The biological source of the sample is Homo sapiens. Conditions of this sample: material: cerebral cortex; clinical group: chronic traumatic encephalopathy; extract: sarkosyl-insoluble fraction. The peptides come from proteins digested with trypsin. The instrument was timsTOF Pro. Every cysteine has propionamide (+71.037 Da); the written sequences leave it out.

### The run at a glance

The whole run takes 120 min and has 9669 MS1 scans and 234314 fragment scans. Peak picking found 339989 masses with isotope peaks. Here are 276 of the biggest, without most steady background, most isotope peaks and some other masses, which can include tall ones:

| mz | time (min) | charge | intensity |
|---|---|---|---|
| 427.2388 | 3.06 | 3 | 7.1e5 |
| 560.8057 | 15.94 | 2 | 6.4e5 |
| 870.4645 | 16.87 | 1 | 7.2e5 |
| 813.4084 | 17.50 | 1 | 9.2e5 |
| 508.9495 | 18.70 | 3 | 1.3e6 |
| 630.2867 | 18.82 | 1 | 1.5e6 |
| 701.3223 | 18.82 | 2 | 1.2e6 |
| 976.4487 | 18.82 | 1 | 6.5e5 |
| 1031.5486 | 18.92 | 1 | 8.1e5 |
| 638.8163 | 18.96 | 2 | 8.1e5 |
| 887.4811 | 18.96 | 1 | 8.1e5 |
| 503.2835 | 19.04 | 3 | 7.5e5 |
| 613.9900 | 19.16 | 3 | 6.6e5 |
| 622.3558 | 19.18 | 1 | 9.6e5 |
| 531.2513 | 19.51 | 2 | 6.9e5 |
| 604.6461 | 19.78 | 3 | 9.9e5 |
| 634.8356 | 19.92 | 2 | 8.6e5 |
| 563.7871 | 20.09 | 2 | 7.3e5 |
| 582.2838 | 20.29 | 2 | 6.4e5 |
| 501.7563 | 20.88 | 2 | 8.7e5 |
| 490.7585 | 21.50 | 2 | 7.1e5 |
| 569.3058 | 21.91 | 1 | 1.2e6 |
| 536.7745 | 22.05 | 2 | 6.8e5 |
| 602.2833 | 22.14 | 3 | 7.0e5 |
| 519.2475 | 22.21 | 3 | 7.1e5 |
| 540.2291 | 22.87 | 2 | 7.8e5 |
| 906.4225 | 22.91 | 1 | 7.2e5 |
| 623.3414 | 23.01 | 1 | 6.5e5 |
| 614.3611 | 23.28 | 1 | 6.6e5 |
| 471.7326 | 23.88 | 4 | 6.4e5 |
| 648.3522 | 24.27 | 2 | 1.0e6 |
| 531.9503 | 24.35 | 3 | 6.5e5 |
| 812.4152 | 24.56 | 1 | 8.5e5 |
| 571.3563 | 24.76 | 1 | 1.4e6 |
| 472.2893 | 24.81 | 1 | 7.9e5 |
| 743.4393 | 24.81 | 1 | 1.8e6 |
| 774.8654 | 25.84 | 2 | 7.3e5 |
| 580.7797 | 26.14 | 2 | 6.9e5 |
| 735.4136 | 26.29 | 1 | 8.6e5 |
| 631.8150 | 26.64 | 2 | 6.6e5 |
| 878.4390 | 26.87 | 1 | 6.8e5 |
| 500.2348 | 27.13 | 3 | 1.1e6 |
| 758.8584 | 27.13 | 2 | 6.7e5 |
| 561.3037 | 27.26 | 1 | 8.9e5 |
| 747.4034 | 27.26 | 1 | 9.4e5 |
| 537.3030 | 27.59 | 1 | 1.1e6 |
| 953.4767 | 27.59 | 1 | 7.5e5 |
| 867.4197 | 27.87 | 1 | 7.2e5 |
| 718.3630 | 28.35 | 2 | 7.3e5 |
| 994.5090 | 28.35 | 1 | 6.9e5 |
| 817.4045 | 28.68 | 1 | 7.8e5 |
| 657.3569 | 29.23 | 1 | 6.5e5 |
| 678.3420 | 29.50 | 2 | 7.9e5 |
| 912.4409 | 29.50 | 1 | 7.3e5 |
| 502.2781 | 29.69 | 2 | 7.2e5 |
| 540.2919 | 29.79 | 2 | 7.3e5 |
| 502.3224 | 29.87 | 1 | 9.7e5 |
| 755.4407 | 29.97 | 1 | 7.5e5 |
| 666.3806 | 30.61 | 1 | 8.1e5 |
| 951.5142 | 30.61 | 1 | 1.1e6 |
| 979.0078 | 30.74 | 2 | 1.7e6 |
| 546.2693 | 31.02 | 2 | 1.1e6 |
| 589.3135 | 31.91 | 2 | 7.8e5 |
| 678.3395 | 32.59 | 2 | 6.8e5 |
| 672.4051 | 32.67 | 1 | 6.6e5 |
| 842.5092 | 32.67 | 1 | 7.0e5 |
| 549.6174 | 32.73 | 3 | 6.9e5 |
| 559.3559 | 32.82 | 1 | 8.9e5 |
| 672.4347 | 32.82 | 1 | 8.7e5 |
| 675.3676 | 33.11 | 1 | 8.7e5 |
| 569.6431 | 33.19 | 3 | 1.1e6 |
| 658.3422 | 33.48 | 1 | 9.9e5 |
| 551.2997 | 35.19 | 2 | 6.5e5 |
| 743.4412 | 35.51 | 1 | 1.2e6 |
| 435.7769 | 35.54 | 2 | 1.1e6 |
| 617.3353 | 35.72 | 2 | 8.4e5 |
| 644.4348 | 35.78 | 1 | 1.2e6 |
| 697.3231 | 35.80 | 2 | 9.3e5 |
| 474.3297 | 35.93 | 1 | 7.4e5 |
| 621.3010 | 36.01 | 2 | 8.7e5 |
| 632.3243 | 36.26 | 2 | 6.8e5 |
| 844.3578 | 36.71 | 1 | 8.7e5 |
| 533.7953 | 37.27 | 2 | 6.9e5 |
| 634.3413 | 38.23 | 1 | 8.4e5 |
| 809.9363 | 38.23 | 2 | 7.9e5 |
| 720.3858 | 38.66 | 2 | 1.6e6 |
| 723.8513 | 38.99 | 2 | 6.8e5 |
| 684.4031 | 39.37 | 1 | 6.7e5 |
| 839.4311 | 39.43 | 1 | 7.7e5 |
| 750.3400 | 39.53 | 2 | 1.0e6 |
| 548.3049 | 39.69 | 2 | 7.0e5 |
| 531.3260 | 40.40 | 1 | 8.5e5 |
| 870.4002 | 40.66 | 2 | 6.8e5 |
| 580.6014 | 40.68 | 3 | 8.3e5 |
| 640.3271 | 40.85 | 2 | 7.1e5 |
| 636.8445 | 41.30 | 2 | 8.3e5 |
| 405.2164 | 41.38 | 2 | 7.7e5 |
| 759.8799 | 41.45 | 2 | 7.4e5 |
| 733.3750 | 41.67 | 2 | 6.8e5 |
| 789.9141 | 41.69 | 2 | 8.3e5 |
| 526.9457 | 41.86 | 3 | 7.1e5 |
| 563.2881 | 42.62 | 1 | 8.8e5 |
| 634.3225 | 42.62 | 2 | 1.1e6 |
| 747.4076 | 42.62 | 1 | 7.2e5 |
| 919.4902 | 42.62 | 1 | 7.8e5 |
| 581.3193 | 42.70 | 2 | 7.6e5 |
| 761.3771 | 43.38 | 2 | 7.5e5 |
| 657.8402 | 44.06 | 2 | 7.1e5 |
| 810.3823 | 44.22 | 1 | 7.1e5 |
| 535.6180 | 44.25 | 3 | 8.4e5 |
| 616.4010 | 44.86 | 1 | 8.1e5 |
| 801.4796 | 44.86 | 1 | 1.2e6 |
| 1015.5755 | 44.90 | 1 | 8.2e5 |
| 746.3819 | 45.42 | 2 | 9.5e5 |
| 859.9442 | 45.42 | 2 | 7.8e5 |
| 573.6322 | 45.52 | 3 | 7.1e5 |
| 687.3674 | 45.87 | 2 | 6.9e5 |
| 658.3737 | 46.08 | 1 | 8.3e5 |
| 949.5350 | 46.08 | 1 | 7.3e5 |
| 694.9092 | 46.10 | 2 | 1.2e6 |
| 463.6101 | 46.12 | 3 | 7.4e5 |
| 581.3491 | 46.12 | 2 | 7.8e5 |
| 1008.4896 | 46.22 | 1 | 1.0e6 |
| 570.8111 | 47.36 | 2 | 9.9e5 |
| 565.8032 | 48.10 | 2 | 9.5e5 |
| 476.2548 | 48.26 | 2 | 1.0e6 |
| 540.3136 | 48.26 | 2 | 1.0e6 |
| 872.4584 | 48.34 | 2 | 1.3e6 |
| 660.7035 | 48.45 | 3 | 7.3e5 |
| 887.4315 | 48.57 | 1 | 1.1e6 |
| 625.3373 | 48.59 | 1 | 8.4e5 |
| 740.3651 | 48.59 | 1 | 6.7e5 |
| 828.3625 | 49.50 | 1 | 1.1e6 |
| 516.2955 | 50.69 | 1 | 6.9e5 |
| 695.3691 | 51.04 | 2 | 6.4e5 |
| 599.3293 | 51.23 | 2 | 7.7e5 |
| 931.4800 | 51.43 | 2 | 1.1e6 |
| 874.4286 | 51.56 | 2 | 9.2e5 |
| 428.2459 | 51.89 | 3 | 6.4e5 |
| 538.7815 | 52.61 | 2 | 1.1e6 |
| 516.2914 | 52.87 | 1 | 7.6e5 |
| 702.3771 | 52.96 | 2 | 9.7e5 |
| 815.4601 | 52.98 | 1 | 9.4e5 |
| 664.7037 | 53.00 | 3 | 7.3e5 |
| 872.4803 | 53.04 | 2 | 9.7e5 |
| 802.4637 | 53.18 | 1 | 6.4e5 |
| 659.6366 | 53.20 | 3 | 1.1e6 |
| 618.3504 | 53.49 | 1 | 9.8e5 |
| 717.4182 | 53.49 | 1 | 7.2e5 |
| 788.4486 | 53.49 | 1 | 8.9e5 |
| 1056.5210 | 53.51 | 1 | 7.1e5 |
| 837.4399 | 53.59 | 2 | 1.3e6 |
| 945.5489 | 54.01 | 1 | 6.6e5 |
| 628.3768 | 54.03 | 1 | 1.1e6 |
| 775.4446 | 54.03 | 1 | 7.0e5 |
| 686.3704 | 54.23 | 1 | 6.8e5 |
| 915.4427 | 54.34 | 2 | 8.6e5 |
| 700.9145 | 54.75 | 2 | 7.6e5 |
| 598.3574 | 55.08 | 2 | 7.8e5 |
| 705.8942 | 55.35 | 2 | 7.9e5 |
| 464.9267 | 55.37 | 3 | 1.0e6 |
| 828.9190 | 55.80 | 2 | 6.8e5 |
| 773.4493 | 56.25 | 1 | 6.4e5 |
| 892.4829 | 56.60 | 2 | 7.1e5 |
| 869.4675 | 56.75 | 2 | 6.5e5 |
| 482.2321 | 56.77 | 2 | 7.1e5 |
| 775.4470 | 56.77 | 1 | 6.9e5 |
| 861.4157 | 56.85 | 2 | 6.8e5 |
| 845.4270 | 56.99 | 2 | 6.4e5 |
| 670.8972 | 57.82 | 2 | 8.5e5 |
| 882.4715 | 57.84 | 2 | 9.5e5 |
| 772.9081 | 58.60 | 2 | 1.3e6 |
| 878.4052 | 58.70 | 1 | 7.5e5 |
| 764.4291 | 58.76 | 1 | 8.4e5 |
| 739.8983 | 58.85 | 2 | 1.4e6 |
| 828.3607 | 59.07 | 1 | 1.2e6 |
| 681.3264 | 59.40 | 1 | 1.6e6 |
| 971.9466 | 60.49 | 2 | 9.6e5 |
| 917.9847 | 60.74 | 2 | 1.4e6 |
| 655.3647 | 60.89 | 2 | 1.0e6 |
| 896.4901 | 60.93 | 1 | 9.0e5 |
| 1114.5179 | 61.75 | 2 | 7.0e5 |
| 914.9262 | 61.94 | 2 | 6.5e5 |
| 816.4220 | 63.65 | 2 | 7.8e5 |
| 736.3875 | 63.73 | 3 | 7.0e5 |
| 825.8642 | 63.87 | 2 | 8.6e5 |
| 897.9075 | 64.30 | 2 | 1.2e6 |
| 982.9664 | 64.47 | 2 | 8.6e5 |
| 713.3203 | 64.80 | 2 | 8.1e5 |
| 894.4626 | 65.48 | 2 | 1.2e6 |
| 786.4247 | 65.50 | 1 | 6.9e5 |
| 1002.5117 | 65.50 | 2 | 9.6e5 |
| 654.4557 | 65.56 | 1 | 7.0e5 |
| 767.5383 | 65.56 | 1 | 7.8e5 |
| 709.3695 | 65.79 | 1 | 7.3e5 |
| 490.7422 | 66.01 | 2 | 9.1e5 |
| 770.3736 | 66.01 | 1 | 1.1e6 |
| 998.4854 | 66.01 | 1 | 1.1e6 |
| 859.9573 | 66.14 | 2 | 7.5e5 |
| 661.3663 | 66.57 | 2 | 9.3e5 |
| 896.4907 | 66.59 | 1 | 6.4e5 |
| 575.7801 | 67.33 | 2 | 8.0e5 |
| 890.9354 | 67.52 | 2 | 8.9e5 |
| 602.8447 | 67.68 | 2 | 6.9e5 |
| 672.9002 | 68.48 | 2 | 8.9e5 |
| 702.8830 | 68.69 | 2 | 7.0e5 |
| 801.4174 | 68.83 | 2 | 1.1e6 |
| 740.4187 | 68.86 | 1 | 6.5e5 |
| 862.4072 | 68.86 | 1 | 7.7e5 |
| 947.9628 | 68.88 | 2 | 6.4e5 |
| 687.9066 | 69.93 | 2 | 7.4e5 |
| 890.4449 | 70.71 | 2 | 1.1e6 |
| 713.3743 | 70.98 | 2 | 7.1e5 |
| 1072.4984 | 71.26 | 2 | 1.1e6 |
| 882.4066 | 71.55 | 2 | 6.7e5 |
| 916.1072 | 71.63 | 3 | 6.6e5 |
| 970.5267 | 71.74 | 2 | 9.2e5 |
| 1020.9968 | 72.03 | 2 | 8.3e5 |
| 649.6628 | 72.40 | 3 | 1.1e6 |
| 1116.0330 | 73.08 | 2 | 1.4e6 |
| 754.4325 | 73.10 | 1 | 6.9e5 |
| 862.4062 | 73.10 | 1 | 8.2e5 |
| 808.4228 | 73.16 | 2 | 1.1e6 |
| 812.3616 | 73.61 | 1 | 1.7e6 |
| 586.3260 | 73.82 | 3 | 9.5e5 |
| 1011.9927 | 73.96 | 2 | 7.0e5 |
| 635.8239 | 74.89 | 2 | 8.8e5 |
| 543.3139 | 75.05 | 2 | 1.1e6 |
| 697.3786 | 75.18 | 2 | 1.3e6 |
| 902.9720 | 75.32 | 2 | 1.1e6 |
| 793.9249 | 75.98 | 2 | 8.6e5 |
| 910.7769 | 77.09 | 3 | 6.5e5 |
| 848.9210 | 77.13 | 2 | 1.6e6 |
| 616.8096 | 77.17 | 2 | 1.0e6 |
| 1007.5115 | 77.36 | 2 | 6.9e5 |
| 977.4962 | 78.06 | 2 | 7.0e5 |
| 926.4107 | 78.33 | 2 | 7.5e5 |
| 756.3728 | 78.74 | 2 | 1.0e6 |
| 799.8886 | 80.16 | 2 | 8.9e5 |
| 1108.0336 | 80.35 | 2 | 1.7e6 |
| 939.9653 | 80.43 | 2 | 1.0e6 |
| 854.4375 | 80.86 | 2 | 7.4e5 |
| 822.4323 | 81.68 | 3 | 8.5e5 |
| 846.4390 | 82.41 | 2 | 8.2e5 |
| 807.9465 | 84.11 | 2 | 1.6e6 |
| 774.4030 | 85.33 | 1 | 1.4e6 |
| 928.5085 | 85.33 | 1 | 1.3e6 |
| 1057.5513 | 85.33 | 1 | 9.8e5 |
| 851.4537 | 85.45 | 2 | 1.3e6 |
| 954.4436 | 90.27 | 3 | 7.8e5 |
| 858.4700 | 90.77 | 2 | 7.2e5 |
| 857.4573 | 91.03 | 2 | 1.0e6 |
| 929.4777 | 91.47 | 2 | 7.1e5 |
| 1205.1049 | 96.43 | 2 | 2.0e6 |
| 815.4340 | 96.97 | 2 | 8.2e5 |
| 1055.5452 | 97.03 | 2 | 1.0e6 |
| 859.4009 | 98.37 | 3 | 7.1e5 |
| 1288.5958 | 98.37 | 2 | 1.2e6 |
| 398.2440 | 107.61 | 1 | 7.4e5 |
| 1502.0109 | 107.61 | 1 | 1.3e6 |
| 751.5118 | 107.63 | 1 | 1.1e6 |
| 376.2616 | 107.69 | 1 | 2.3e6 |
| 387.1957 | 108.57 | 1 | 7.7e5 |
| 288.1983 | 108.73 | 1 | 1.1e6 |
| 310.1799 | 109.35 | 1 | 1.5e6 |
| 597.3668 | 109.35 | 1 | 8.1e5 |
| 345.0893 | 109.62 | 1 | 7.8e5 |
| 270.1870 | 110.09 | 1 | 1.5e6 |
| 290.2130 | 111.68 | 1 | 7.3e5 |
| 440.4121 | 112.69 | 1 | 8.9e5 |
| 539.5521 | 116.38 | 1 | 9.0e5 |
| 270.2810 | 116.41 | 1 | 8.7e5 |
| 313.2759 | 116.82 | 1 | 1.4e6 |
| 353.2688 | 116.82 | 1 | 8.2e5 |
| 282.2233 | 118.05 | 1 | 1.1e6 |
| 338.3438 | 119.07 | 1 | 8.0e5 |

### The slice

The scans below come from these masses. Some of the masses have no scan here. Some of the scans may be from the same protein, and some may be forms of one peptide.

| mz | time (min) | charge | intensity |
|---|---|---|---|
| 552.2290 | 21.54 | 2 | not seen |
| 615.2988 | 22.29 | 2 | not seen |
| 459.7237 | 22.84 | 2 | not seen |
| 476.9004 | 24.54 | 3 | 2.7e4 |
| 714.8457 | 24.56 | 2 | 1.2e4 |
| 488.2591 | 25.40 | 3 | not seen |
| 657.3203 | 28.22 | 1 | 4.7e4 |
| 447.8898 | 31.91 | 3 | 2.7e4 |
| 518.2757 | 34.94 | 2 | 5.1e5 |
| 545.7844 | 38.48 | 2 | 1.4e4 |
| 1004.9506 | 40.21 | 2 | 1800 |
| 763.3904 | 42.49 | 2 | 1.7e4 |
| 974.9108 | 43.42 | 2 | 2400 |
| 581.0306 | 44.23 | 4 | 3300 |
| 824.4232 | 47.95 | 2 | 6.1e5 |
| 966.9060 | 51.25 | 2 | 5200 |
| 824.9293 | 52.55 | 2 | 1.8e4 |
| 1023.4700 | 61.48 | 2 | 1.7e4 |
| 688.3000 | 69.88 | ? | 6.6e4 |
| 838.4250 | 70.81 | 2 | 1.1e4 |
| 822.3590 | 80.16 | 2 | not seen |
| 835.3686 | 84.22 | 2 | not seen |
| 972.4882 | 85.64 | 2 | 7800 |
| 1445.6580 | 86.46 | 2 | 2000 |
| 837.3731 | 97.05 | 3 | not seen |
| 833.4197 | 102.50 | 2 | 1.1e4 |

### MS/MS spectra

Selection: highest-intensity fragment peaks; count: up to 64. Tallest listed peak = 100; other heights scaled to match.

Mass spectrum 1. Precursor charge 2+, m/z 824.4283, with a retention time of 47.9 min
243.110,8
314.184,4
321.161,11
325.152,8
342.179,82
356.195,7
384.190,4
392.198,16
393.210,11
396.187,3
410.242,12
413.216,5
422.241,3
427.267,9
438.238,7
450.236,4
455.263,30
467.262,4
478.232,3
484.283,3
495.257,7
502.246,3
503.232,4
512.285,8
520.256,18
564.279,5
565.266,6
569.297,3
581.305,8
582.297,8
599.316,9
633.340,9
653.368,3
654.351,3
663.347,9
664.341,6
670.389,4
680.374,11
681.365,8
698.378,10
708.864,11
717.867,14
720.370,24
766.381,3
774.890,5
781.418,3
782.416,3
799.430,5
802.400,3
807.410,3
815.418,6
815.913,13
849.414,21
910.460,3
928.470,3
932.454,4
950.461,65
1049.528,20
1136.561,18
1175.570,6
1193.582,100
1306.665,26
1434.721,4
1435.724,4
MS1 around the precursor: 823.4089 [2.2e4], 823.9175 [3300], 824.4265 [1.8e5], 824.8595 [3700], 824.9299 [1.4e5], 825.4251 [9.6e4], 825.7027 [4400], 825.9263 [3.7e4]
Match: VNQIGSVTESLQACK - 80%; or VNQIGSVTESIQACK - 20%
Protein: Alpha-enolase (ENO1, P06733) (or a close relative)
Ion assignments under the best match:
243.11	int(NQ)
314.18	a3
321.16	y2
325.15	b3-NH3
342.18	b3
356.20	int(NQI)
392.20	y3
413.22	int(NQIG)
427.27	a4
438.24	b4-NH3
455.26	b4
495.26	b5-NH3
502.25	y4-H2O
503.23	y4-NH3
512.29	b5
520.26	y4
581.31	b6-H2O
582.30	b6-NH3
599.32	b6
633.34	y5
670.39	a7
680.37	b7-H2O
681.37	b7-NH3
698.38	b7
708.86	y13-H2O++
717.87	y13++
720.37	y6
766.38	y14-NH3++
774.89	y14++
781.42	b8-H2O
782.42	b8-NH3
799.43	b8
815.42	precursor-H2O++
815.91	precursor-NH3++
849.41	y7
910.46	b9-H2O
928.47	b9
932.45	y8-H2O
950.46	y8
1049.53	y9
1136.56	y10
1175.57	y11-H2O
1193.58	y11
1306.67	y12
1434.72	y13
1435.72	y13 isotope

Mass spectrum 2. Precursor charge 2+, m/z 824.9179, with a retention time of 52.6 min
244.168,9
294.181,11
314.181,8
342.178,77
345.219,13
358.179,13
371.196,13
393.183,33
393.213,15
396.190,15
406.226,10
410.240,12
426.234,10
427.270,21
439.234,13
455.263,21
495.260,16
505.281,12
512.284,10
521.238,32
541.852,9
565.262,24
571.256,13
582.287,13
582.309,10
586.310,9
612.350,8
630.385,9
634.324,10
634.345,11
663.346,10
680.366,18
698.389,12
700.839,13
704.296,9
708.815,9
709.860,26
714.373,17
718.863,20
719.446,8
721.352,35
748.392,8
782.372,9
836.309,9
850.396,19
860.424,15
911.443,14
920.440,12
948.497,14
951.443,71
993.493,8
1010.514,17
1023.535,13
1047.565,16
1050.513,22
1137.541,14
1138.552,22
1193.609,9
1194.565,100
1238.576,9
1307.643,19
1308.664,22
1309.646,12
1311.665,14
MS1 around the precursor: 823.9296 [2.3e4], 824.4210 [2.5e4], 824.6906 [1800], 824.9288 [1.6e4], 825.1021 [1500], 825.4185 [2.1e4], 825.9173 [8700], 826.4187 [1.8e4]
Match: VNQIGSVTESIQ[Deamidated]ACK - 45%; or VNQIGSVTESLQ[Deamidated]ACK - 45%
Protein: Alpha-enolase (ENO1, P06733) (or a close relative)
Ion assignments under the best match:
314.18	a3
342.18	b3
455.26	b4
495.26	b5-NH3
512.28	b5
521.24	y4
582.29	b6-NH3
634.32	y5
680.37	b7-H2O
698.39	b7
721.35	y6
850.40	y7
911.44	b9-NH3
951.44	y8
1050.51	y9
1137.54	y10
1194.57	y11
1307.64	y12

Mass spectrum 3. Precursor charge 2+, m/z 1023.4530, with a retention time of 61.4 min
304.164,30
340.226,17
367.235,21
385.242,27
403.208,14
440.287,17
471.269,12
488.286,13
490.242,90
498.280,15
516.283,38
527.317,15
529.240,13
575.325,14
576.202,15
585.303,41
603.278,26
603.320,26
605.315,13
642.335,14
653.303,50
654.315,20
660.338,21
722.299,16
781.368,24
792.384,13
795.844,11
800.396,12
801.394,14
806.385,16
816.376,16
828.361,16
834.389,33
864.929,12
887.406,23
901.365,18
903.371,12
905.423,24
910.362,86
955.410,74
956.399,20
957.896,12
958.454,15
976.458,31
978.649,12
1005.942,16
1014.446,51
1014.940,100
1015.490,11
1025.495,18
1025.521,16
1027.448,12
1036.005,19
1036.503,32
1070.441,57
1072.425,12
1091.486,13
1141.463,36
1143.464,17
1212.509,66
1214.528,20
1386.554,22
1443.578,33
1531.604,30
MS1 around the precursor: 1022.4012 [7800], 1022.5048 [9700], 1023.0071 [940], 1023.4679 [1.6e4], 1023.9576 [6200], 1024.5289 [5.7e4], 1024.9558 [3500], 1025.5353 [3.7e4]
Match: LLGTMSGCAADCQYWER - 99%
Protein: Proteasome subunit beta type-8 (PSMB8, P28062)
Ion assignments:
304.16	y2
367.24	b4-H2O
385.24	b4
488.29	a5
490.24	y3
498.28	b5-H2O
516.28	b5
575.33	a6
585.30	b6-H2O
603.32	b6
642.34	b7-H2O
653.30	y4
660.34	b7
722.30	y11++
781.37	y5
806.39	a8
816.38	b8-H2O
834.39	b8
887.41	b9-H2O
901.37	y15-H2O++
905.42	b9
910.36	y15++
955.41	y6
957.90	y16-H2O++
958.45	b10-H2O
976.46	b10
1014.45	precursor-H2O++
1014.94	precursor-NH3++
1070.44	y7
1091.49	b11
1141.46	y8
1212.51	y9
1386.55	y10
1443.58	y11

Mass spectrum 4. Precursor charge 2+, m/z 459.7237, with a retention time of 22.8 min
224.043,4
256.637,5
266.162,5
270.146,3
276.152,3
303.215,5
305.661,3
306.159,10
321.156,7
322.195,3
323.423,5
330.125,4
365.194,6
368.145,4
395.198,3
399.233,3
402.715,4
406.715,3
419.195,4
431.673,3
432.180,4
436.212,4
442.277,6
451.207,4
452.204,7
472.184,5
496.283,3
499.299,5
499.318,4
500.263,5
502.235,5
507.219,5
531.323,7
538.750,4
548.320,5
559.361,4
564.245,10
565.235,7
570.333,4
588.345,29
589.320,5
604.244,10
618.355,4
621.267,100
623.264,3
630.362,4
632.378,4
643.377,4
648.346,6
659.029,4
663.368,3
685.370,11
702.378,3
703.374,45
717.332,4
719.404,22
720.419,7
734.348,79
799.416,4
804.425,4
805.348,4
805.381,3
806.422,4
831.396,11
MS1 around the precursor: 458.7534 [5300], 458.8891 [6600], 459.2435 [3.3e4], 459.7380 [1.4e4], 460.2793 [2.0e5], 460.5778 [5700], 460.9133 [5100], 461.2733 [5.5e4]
Match: SPLGEEMR - 99%
Protein: Apolipoprotein A-I (APOA1, P02647)
Ion assignments:
306.16	y2
451.21	precursor-NH3++
564.25	y4
604.24	y5-NH3
621.27	y5
717.33	y6-NH3
734.35	y6
831.40	y7

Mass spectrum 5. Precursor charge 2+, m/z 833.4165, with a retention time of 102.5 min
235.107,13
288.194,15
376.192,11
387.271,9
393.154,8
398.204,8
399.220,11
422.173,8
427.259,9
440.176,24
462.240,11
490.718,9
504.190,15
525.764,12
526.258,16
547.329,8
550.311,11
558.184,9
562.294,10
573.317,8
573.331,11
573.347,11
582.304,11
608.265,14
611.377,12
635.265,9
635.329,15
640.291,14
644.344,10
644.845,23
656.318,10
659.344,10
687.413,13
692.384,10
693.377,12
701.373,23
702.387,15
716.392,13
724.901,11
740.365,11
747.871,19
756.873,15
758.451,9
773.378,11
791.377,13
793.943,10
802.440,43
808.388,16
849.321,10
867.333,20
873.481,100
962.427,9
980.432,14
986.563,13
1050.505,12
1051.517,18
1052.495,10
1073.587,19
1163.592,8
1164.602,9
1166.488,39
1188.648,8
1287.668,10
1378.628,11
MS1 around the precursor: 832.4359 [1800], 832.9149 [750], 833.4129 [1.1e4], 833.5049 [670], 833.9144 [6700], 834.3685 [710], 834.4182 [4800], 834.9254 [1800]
Match: SGETEDTFIADLVVGL - 80%
Protein: Alpha-enolase (ENO1, P06733) (or a close relative), if the peptide is right
Ion assignments:
288.19	y3
504.19	b5
849.32	b8-H2O
867.33	b8
962.43	b9-H2O
980.43	b9
1166.49	b11
1378.63	b13

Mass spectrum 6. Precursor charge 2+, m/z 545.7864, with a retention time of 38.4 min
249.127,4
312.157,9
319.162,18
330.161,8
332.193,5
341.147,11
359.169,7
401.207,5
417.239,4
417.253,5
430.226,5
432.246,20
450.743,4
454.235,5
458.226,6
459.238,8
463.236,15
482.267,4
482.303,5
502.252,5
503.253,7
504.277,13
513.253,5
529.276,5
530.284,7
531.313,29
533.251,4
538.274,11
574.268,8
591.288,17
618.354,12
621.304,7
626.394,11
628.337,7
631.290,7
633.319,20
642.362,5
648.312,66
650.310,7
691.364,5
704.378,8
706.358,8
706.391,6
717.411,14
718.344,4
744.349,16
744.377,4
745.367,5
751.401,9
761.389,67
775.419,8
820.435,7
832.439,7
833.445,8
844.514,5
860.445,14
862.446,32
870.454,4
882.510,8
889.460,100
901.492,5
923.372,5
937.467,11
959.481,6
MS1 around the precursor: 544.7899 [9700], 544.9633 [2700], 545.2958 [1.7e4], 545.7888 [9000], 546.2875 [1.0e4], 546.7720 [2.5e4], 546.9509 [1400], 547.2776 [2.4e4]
Match: DLTIGQMQGK - 99%
Protein: Protein phosphatase methylesterase 1 (PPME1, Q9Y570)
Ion assignments:
312.16	b3-H2O
330.16	b3
332.19	y3
463.24	y4
482.27	b5-H2O
574.27	y5-NH3
591.29	y5
628.34	b6
631.29	y6-NH3
648.31	y6
744.38	y7-NH3
761.39	y7
862.45	y8

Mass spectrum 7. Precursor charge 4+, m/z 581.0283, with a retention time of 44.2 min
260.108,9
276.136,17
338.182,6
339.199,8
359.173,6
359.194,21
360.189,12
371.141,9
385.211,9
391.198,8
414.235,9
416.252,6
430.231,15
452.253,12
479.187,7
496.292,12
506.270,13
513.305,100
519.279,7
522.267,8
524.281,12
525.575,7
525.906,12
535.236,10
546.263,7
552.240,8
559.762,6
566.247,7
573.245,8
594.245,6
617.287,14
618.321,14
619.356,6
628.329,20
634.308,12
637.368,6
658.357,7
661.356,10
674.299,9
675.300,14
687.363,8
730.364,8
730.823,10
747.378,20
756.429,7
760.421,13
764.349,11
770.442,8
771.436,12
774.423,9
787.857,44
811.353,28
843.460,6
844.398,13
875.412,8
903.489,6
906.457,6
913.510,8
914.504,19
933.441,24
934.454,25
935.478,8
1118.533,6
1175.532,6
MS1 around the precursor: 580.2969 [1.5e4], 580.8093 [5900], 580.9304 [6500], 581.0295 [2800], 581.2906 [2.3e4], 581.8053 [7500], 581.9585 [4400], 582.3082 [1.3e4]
Match: FQMQVLPQCGHAVHEDAPDK - 99%
Protein: Protein phosphatase methylesterase 1 (PPME1, Q9Y570)
Ion assignments:
276.14	b2
359.17	int(MQV)
359.19	y3
430.23	y4
525.58	y14+++
525.91	y14+++ isotope
535.24	b4
559.76	y10++
594.25	int(PQCGH)
617.29	b5-NH3
634.31	b5
674.30	y6
675.30	y12++
730.36	b6-NH3
730.82	y13-NH3++
747.38	b6
787.86	y14++
811.35	y7
844.40	y15++
1118.53	y10
1175.53	y11
Probable co-eluting peptide: SVHSLISDFKDPPTAK/3 at m/z 581.31, with y4 416.25, y5 513.31, b5 524.28, y6 628.33, b6 637.37, y7 756.43

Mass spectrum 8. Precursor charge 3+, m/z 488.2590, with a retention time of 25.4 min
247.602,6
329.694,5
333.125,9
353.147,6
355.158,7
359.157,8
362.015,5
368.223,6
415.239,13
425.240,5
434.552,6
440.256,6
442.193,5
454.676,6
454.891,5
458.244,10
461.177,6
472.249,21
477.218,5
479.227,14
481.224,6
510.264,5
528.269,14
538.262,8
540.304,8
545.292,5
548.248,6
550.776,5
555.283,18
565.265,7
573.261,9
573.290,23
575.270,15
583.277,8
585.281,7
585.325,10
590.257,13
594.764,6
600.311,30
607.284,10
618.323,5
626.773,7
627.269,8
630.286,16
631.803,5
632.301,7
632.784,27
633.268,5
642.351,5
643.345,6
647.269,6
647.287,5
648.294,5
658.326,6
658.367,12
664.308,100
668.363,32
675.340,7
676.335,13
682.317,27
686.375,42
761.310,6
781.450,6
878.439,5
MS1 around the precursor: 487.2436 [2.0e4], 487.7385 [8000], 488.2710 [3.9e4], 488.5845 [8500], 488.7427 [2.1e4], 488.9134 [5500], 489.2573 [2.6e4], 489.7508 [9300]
Match: LDKDLTIGQM[Oxidation]QGK - 99%
Protein: Protein phosphatase methylesterase 1 (PPME1, Q9Y570)
Ion assignments:
333.13	int(GQM[Oxidation])
359.16	int(DKD)
479.23	y4
585.33	b5
590.26	y5-NH3
600.31	y6-CH4SO
607.28	y5
643.35	y12-CH4SO++
647.29	y6-NH3
664.31	y6
668.36	b6-H2O
675.34	y12++
686.38	b6
781.45	b7-H2O
878.44	y8

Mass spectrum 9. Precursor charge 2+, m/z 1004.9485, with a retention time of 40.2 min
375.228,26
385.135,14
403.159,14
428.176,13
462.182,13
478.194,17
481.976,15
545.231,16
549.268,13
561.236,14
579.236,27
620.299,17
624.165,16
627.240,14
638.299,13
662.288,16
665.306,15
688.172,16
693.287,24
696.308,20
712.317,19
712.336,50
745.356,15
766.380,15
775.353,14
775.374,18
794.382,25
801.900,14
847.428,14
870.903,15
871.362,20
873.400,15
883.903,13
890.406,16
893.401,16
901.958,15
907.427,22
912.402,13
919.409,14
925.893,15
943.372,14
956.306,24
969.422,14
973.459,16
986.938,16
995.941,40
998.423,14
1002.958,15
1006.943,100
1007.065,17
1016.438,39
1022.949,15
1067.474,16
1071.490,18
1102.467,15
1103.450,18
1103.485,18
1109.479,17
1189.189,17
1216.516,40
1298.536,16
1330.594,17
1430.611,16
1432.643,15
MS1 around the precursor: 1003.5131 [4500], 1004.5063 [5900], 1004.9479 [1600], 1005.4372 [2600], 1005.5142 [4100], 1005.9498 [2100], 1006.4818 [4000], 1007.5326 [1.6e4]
Match: AYQDTTLNSSSEYCVEK - 99%
Protein: Putative pre-mRNA-splicing factor ATP-dependent RNA helicase DHX32 (DHX32, Q7L7V1)
Ion assignments:
375.23	y3
478.19	b4
549.27	y4
561.24	b5-H2O
579.24	b5
662.29	b6-H2O
665.31	y11++
712.34	y5
775.35	b7-H2O
890.41	b8-NH3
907.43	b8
969.42	y16++
995.94	precursor-H2O++
998.42	y8-NH3
1102.47	y9
1216.52	y10

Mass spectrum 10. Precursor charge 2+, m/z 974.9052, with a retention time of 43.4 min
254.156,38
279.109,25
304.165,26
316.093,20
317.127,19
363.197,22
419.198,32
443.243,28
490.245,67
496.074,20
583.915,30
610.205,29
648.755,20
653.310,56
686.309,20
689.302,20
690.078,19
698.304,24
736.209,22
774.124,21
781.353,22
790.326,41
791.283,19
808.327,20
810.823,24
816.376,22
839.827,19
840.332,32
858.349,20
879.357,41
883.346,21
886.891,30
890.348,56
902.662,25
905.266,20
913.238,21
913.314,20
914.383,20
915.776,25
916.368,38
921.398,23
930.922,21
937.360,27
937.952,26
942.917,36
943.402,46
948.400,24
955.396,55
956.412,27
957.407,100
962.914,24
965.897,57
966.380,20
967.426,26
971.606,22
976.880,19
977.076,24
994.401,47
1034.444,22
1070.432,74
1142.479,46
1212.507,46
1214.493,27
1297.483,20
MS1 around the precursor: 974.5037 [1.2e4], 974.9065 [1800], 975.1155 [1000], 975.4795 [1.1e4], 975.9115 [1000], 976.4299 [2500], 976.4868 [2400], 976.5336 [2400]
Relative to scan 3, this peptide measures about 97.10 Da lighter. Recurring here: that scan's y2, y3, y4, y5, y6, y7 and y9. Moved by the same mass: scan 3's b5 to 419.20 (b4 here), b9 to 808.33 (b8 here), b10 to 879.36 (b9 here), b11 to 994.40 (b10 here).
Match: LGTM[Oxidation]SGCAADCQYWER - 99%
Protein: Proteasome subunit beta type-8 (PSMB8, P28062)
Ion assignments:
304.17	y2
317.13	int(CAA)
419.20	b4
490.25	y3
653.31	y4
781.35	y5
790.33	b8-H2O
808.33	b8
879.36	b9
955.40	y6
965.90	precursor-H2O++
966.38	precursor-NH3++
994.40	b10
1070.43	y7
1212.51	y9

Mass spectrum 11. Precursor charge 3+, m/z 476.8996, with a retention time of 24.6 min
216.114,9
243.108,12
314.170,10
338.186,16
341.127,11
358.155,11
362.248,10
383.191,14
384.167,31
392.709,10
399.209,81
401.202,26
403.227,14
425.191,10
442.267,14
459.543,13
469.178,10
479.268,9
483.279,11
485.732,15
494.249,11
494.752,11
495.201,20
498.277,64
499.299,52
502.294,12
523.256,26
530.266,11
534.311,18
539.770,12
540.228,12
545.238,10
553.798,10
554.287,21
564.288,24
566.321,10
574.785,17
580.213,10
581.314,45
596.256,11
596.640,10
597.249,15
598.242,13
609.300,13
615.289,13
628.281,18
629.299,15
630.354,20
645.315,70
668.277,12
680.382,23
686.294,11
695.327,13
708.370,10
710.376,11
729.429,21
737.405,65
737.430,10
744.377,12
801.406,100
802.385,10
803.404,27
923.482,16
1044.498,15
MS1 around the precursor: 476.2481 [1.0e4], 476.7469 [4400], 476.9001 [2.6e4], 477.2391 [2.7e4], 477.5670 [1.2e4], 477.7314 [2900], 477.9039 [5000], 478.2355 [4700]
Match: AQANGWGVM[Oxidation]VSHR - 99%
Protein: Alpha-enolase (ENO1, P06733)
Ion assignments:
243.11	int(ANG)
399.21	y3
401.20	y7++
485.73	y8-NH3++
494.25	y8++
494.75	y8++ isotope
498.28	y4
581.31	y5-CH4SO
615.29	y11++
628.28	b6
645.32	y5
668.28	b7-NH3
680.38	y6-CH4SO
737.41	y7-CH4SO
744.38	y6
801.41	y7
923.48	y8-CH4SO
1044.50	y9

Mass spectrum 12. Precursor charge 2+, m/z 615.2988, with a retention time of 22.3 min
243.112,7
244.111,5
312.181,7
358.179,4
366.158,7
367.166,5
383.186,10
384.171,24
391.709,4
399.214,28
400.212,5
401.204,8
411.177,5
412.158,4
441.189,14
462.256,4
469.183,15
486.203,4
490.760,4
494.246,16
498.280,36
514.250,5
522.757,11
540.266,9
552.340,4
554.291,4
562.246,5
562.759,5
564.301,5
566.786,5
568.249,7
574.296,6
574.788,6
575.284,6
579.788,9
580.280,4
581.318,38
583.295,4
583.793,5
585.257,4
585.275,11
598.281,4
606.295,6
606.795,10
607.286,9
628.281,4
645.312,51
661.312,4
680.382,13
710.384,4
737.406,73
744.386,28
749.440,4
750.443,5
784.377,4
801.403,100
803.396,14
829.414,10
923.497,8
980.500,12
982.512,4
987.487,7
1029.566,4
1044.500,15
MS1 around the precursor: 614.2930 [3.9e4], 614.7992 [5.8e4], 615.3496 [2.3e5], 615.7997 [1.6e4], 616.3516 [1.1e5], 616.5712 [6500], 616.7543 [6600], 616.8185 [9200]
Against scan 11, this peptide measures about 199.09 Da lighter. The peaks in common include that scan's y3, y4, y5, y6, y7, y7++, y8++ and y9.
Match: ANGWGVM[Oxidation]VSHR - 99%
Protein: Alpha-enolase (ENO1, P06733)
Ion assignments:
243.11	b3
312.18	y2
399.21	y3
401.20	y7++
411.18	b4-H2O
412.16	b4-NH3
469.18	b5-NH3
486.20	b5
490.76	y9-CH4SO++
494.25	y8++
498.28	y4
514.25	y9-NH3++
522.76	y9++
568.25	b6-NH3
579.79	y10++
581.32	y5-CH4SO
583.30	precursor-CH4SO++
585.28	b6
606.30	precursor-H2O++
628.28	y5-NH3
645.31	y5
680.38	y6-CH4SO
737.41	y7-CH4SO
744.39	y6
784.38	y7-NH3
801.40	y7
987.49	y8
1044.50	y9

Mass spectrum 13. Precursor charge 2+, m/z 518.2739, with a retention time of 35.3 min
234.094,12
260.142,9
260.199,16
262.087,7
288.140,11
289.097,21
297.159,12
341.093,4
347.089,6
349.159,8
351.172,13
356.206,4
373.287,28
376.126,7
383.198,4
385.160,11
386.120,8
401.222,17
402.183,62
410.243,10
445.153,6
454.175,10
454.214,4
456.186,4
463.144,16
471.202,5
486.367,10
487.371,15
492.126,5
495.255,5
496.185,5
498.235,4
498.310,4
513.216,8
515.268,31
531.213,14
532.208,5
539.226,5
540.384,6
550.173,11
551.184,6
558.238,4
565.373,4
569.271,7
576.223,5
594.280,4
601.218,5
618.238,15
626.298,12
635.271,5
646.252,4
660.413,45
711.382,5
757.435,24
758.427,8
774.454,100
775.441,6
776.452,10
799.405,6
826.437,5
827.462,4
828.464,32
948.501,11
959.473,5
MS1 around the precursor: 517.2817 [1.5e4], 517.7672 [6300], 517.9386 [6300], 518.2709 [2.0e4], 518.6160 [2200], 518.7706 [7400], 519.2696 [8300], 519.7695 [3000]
Match: SCNCLLLK - 99%
Protein: Alpha-enolase (ENO1, P06733)
Ion assignments:
234.09	a2
260.20	y2
262.09	b2
373.29	y3
376.13	b3
401.22	int(CLL)
402.18	int(NCL)
463.14	int(CNC)
486.37	y4
515.27	int(NCLL)
550.17	b4
660.41	y5
757.44	y6-NH3
774.45	y6
948.50	y7

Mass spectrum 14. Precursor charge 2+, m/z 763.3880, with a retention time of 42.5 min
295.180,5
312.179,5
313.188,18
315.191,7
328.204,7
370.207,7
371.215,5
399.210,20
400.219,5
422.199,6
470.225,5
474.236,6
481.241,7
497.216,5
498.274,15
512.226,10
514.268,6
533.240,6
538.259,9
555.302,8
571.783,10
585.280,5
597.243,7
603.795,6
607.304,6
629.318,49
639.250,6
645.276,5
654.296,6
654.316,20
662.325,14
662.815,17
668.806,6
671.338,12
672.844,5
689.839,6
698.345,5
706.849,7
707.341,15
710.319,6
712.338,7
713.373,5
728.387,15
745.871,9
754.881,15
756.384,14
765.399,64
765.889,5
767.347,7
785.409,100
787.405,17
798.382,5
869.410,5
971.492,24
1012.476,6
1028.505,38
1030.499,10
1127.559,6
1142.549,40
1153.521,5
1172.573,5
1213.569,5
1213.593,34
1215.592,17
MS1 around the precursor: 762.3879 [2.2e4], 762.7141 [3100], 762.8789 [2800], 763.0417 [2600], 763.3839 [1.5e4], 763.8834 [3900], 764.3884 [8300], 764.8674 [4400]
Match: LAQANGWGVMVSHR - 99%
Protein: Alpha-enolase (ENO1, P06733)
Ion assignments:
295.18	b3-H2O
312.18	y2
313.19	b3
399.21	y3
481.24	b5-NH3
498.27	b5
538.26	b6-NH3
571.78	y10++
607.30	y11++
629.32	y5
662.33	y12-H2O++
662.82	y12-NH3++
671.34	y12++
698.35	y13-NH3++
706.85	y13++
728.39	y6
754.88	precursor-NH3++
785.41	y7
798.38	b8
971.49	y8
1028.51	b10
1127.56	b11
1142.55	y10
1213.59	y11

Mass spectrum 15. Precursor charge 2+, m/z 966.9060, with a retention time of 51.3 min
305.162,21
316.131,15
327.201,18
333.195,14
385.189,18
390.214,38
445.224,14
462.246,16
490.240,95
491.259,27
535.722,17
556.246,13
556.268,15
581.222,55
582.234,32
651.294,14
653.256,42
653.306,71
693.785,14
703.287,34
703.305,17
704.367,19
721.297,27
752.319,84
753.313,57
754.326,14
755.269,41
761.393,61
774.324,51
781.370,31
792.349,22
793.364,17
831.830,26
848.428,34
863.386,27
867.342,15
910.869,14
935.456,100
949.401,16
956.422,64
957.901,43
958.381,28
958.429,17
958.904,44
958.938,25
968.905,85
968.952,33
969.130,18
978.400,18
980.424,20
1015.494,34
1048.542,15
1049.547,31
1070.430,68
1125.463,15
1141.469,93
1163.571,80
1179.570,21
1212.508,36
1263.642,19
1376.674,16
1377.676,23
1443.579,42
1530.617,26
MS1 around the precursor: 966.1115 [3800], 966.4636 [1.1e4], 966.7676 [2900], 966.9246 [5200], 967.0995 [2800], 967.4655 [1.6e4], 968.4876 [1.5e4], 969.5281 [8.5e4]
Against scan 10, this peptide measures about 16.00 Da lighter. The peaks in common include that scan's y4, y5, y7 and y9. Shifted by that mass: scan 10's b10 to 978.40.
Match: LGTMSGCAADCQYWER - 99%
Protein: Proteasome subunit beta type-8 (PSMB8, P28062)
Ion assignments:
385.19	b4-H2O
490.24	b5
653.31	y4
693.79	y10++
703.29	b7-H2O
721.30	b7
774.32	b8-H2O
781.37	y5
792.35	b8
863.39	b9
957.90	precursor-H2O++
958.38	precursor-NH3++
978.40	b10
1070.43	y7
1141.47	y8
1212.51	y9
1443.58	b13
1530.62	y12

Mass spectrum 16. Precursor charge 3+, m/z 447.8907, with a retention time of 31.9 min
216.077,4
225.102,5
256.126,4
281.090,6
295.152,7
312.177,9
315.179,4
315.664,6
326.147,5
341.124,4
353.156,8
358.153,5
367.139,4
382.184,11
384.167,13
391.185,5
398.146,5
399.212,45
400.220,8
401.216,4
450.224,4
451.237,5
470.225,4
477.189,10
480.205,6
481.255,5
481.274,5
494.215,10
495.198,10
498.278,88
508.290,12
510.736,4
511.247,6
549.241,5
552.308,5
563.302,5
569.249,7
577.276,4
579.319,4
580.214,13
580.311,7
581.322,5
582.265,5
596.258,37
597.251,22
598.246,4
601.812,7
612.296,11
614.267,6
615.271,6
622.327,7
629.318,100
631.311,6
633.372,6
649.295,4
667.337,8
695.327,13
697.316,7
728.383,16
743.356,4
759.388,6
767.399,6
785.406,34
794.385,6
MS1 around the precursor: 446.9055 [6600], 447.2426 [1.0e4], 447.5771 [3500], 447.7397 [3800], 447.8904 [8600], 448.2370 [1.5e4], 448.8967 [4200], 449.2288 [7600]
Compared with scan 14, this peptide measures about 184.11 Da lighter. Recurring here: scan 14's y2, y3, y5, y6 and y7. Shifted by that mass: that scan's b8 to 614.27 (b6 here).
Match: QANGWGVMVSHR - 99%
Protein: Alpha-enolase (ENO1, P06733)
Ion assignments:
295.15	y2-NH3
312.18	y2
353.16	b4-H2O
358.15	int(NGW)
382.18	y3-NH3
399.21	y3
481.26	y4-NH3
498.28	y4
596.26	b6-H2O
612.30	y5-NH3
614.27	b6
629.32	y5
695.33	b7-H2O
728.38	y6
767.40	y7-H2O
785.41	y7

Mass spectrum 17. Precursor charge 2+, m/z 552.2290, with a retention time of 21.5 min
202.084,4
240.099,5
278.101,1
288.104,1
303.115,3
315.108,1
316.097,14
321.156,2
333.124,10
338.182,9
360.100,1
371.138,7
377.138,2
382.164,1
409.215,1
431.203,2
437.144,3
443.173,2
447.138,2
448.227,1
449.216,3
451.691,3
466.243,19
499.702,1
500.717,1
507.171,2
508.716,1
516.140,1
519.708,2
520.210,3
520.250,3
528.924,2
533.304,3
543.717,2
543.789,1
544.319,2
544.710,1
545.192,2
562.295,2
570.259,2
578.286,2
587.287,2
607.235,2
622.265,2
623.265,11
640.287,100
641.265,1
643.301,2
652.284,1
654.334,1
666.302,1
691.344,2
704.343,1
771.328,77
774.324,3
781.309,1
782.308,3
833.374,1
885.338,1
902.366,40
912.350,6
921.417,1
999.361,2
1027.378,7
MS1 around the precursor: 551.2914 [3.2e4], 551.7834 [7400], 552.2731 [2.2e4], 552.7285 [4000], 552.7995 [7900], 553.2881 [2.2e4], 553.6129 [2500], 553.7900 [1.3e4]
Match: SNMMCQYR - 99%
Protein: Proteasome subunit beta type-8 (PSMB8, P28062)
Ion assignments:
202.08	b2
303.12	int(CQ)
315.11	b3-H2O
316.10	b3-NH3
321.16	y2-NH3
333.12	b3
338.18	y2
443.17	y6-NH3++
447.14	b4-NH3
449.22	y3-NH3
451.69	y6++
466.24	y3
508.72	y7++
543.72	precursor-NH3++
623.27	y4-NH3
640.29	y4
771.33	y5
885.34	y6-NH3
902.37	y6

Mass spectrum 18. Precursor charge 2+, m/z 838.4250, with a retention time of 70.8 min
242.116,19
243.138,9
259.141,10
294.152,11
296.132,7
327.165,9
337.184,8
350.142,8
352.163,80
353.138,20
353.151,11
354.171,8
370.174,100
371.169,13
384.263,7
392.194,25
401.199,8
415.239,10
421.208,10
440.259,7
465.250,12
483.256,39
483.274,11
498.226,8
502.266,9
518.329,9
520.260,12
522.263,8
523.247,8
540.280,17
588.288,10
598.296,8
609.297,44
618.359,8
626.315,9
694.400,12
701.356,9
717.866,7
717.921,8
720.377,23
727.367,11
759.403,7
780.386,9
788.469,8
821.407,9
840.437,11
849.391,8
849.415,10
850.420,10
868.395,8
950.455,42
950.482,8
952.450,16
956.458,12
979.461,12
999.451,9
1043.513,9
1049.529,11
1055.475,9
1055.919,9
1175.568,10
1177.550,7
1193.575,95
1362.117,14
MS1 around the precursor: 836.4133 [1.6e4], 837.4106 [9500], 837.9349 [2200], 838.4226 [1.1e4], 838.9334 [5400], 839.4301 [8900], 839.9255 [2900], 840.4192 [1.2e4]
Match: [Formyl]-VNQIGSVTESIQACK - 45%; or [Formyl]-VNQIGSVTESLQACK - 45%
Protein: Alpha-enolase (ENO1, P06733) (or a close relative)
Ion assignments under the best match:
242.12	b2
352.16	b3-H2O
353.15	b3-NH3
370.17	b3
392.19	y3
465.25	b4-H2O
483.26	b4
520.26	y4
522.26	b5-H2O
523.25	b5-NH3
540.28	b5
588.29	y11-H2O++
609.30	b6-H2O
717.87	y13++
720.38	y6
849.42	y7
850.42	y7 isotope
950.46	y8
956.46	b9
1043.51	b10
1049.53	y9
1175.57	y11-H2O
1193.58	y11

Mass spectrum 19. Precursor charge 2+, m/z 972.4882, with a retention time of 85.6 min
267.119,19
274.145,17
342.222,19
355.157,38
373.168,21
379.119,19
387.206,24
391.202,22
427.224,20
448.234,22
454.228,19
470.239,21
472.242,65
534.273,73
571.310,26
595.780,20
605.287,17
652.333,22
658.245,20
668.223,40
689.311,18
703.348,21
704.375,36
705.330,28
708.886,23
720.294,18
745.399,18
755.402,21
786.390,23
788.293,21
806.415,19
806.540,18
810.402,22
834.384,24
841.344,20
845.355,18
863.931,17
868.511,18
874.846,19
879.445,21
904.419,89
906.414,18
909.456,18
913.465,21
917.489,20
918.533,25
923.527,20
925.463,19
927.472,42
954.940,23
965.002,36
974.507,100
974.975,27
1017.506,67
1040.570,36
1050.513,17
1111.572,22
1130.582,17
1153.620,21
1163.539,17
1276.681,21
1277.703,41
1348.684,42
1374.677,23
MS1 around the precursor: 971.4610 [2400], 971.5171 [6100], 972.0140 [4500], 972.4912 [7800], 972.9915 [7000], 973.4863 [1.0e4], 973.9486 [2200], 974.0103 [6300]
Match: EATAVVDQILAQEENWK - 90%
Protein: StAR-related lipid transfer protein 3 (STARD3, Q14849)
Ion assignments:
274.15	a3
355.16	b4-H2O
373.17	b4
454.23	b5-H2O
472.24	b5
571.31	b6
705.33	y5
863.93	y15-NH3++
904.42	y7
909.46	b9-H2O
927.47	b9
1017.51	y8
1040.57	b10
1130.58	y9

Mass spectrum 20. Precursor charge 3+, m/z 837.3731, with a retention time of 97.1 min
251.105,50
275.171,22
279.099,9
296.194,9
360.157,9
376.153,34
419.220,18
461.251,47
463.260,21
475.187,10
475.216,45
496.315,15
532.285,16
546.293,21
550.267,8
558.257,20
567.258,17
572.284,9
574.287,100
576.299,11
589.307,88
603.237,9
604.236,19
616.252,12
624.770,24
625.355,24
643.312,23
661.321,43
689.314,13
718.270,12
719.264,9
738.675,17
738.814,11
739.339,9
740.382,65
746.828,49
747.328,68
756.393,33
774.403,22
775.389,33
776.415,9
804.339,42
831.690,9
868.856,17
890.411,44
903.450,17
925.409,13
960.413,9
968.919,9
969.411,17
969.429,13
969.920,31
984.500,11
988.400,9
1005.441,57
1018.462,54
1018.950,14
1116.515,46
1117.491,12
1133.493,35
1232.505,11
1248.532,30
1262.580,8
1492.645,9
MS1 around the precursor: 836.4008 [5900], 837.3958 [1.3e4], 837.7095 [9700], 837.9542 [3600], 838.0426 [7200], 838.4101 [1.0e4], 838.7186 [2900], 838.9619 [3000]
Match: DYPVVSIEDPFDQDDWGAWQK - 99%
Protein: Alpha-enolase (ENO1, P06733)
Ion assignments:
251.11	a2
275.17	y2
279.10	b2
296.19	int(PVV)
360.16	int(DPF)
376.15	b3
461.25	y3
475.22	b4
496.32	int(PVVSI)
532.29	y4
546.29	a5
558.26	y9-H2O++
567.26	y9++
572.28	y5-NH3
574.29	b5
589.31	y5
603.24	int(PFDQD)
616.25	y10-NH3++
624.77	y10++
625.36	int(PVVSIE)
643.31	b6-H2O
661.32	b6
718.27	int(PFDQDD)
746.83	y12++
747.33	y12++ isotope
756.39	b7-H2O
774.40	b7
775.39	y6
804.34	y13++
831.69	precursor-NH3+++
868.86	y14++
890.41	y7
903.45	b8
925.41	y15++
960.41	y16-NH3++
968.92	y16++
969.43	y16++ isotope
988.40	y8-NH3
1005.44	y8
1018.46	b9
1116.52	y19++
1133.49	y9
1248.53	y10
1262.58	b11
1492.65	y12

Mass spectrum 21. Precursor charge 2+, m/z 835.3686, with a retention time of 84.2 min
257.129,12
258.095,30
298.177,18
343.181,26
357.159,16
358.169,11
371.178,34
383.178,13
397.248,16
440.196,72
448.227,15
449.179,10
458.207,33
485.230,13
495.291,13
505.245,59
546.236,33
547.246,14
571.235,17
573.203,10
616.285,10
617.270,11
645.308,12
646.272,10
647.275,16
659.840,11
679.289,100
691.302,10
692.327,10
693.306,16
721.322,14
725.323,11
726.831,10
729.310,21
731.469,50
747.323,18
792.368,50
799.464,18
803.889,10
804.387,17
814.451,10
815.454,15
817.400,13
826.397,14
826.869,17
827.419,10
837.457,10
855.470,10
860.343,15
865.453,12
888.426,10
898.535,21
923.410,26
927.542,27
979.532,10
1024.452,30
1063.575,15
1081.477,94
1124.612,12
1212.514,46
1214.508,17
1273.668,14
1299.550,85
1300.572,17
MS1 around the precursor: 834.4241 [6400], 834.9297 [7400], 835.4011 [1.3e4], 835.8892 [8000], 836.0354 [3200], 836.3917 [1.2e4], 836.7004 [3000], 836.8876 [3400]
Match: [Delta:H(2)C(2)]-GMGLSMGSMICGWDK - 35%
Protein: Proteasome subunit beta type-8 (PSMB8, P28062), if the peptide is right
Ion assignments:
448.23	y3
505.25	y4
679.29	y5
691.30	y12-NH3++
729.31	b8-H2O
747.32	b8
792.37	y6
826.87	precursor-NH3++
860.34	b9-H2O
923.41	y7

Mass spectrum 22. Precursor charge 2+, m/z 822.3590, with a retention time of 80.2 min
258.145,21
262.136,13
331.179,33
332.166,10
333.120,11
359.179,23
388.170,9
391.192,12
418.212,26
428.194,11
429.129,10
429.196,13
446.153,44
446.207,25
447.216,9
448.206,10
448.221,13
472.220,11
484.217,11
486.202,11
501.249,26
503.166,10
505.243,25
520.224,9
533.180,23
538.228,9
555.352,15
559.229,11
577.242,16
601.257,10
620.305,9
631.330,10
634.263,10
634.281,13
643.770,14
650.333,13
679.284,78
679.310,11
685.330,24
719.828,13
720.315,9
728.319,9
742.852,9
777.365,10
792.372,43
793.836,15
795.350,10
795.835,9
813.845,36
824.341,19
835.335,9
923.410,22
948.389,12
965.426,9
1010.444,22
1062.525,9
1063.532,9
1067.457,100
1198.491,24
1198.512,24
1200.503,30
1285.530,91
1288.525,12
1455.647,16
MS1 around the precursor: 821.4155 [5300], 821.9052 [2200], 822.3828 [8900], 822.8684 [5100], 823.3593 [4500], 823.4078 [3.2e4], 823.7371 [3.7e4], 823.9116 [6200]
Match: GMGLSMGSMICGWDK - 99%
Protein: Proteasome subunit beta type-8 (PSMB8, P28062)
Ion assignments:
258.15	int(GLS)
262.14	y2
331.18	a4
332.17	int(LSM)
359.18	b4
418.21	a5
428.19	b5-H2O
446.21	b5
448.22	y3
505.24	y4
533.18	int(CGWD)
559.23	b6-H2O
577.24	b6
634.26	b7
679.28	y5
728.32	y13++
792.37	y6
793.84	y14++
813.85	precursor-NH3++
923.41	y7
965.43	b10
1010.44	y8
1067.46	y9
1198.51	y10
1285.53	y11
1455.65	y13

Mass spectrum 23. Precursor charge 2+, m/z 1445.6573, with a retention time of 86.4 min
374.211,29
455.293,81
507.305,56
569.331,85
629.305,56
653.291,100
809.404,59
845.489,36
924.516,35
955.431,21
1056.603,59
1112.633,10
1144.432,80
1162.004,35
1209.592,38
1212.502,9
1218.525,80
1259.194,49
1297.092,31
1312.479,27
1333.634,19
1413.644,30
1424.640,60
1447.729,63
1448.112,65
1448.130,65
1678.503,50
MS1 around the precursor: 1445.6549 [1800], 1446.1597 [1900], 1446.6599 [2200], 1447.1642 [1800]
Match: VIEINPYLLGTM[Oxidation]SGCAADCQYWER - 60%
Protein: Proteasome subunit beta type-8 (PSMB8, P28062), if the peptide is right
Ion assignments:
455.29	b4
569.33	b5
924.52	b8-H2O
1112.63	b10
1212.50	y9
1218.53	y20++
1447.73	b13

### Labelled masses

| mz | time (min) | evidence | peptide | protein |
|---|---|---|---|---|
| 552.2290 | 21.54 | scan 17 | SNMMCQYR | PSMB8 |
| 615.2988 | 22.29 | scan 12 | ANGWGVM[Oxidation]VSHR | ENO1 |
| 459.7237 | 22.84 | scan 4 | SPLGEEMR | APOA1 |
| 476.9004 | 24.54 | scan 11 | AQANGWGVM[Oxidation]VSHR | ENO1 |
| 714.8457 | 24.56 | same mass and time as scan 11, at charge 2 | AQANGWGVM[Oxidation]VSHR | ENO1 |
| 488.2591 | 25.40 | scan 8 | LDKDLTIGQM[Oxidation]QGK | PPME1 |
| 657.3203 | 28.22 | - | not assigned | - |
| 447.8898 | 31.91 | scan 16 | QANGWGVMVSHR | ENO1 |
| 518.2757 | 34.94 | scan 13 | SCNCLLLK | ENO1 |
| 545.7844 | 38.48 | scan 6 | DLTIGQMQGK | PPME1 |
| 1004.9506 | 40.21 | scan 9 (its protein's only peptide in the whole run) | AYQDTTLNSSSEYCVEK | DHX32 (rests on one peptide) |
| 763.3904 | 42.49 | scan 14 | LAQANGWGVMVSHR | ENO1 |
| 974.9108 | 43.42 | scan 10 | LGTM[Oxidation]SGCAADCQYWER | PSMB8 |
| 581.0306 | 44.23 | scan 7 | FQMQVLPQCGHAVHEDAPDK | PPME1 |
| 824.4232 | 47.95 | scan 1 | VNQIGSVTESLQACK (I or L uncertain) | ENO1 (or a close relative) |
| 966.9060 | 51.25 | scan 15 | LGTMSGCAADCQYWER | PSMB8 |
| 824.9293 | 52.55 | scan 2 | VNQIGSVTESIQ[Deamidated]ACK (I or L uncertain) | ENO1 (or a close relative) |
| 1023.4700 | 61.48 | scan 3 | LLGTMSGCAADCQYWER | PSMB8 |
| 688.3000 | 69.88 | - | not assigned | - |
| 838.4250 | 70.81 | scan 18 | [Formyl]-VNQIGSVTESIQACK (I or L uncertain) | ENO1 (or a close relative) |
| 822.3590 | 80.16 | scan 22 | GMGLSMGSMICGWDK | PSMB8 |
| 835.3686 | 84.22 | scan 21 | [Delta:H(2)C(2)]-GMGLSMGSMICGWDK (only a guess) | PSMB8, if the peptide is right |
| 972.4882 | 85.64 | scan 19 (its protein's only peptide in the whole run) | EATAVVDQILAQEENWK | STARD3 (rests on one peptide) |
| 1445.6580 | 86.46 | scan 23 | VIEINPYLLGTM[Oxidation]SGCAADCQYWER (uncertain) | PSMB8, if the peptide is right |
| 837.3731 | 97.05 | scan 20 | DYPVVSIEDPFDQDDWGAWQK | ENO1 |
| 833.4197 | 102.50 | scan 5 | SGETEDTFIADLVVGL (uncertain) | ENO1 (or a close relative), if the peptide is right |

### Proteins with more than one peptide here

- Scans 1, 2, 11, 12, 13, 14, 16, 18 and 20: 8 peptides of Alpha-enolase (ENO1, P06733). These scans cover residues 286-306 and 336-372 of its 434 residues. 2 of the peptides could also come from a close relative. Scan 5 may belong here too.
- Scans 3, 10, 15, 17 and 22: 4 peptides of Proteasome subunit beta type-8 (PSMB8, P28062). These scans cover residues 113-129 and 156-178 of its 276 residues. Scans 21 and 23 may belong here too.
- Scans 6, 7 and 8: 3 peptides of Protein phosphatase methylesterase 1 (PPME1, Q9Y570). These scans cover residues 326-358 of its 386 residues.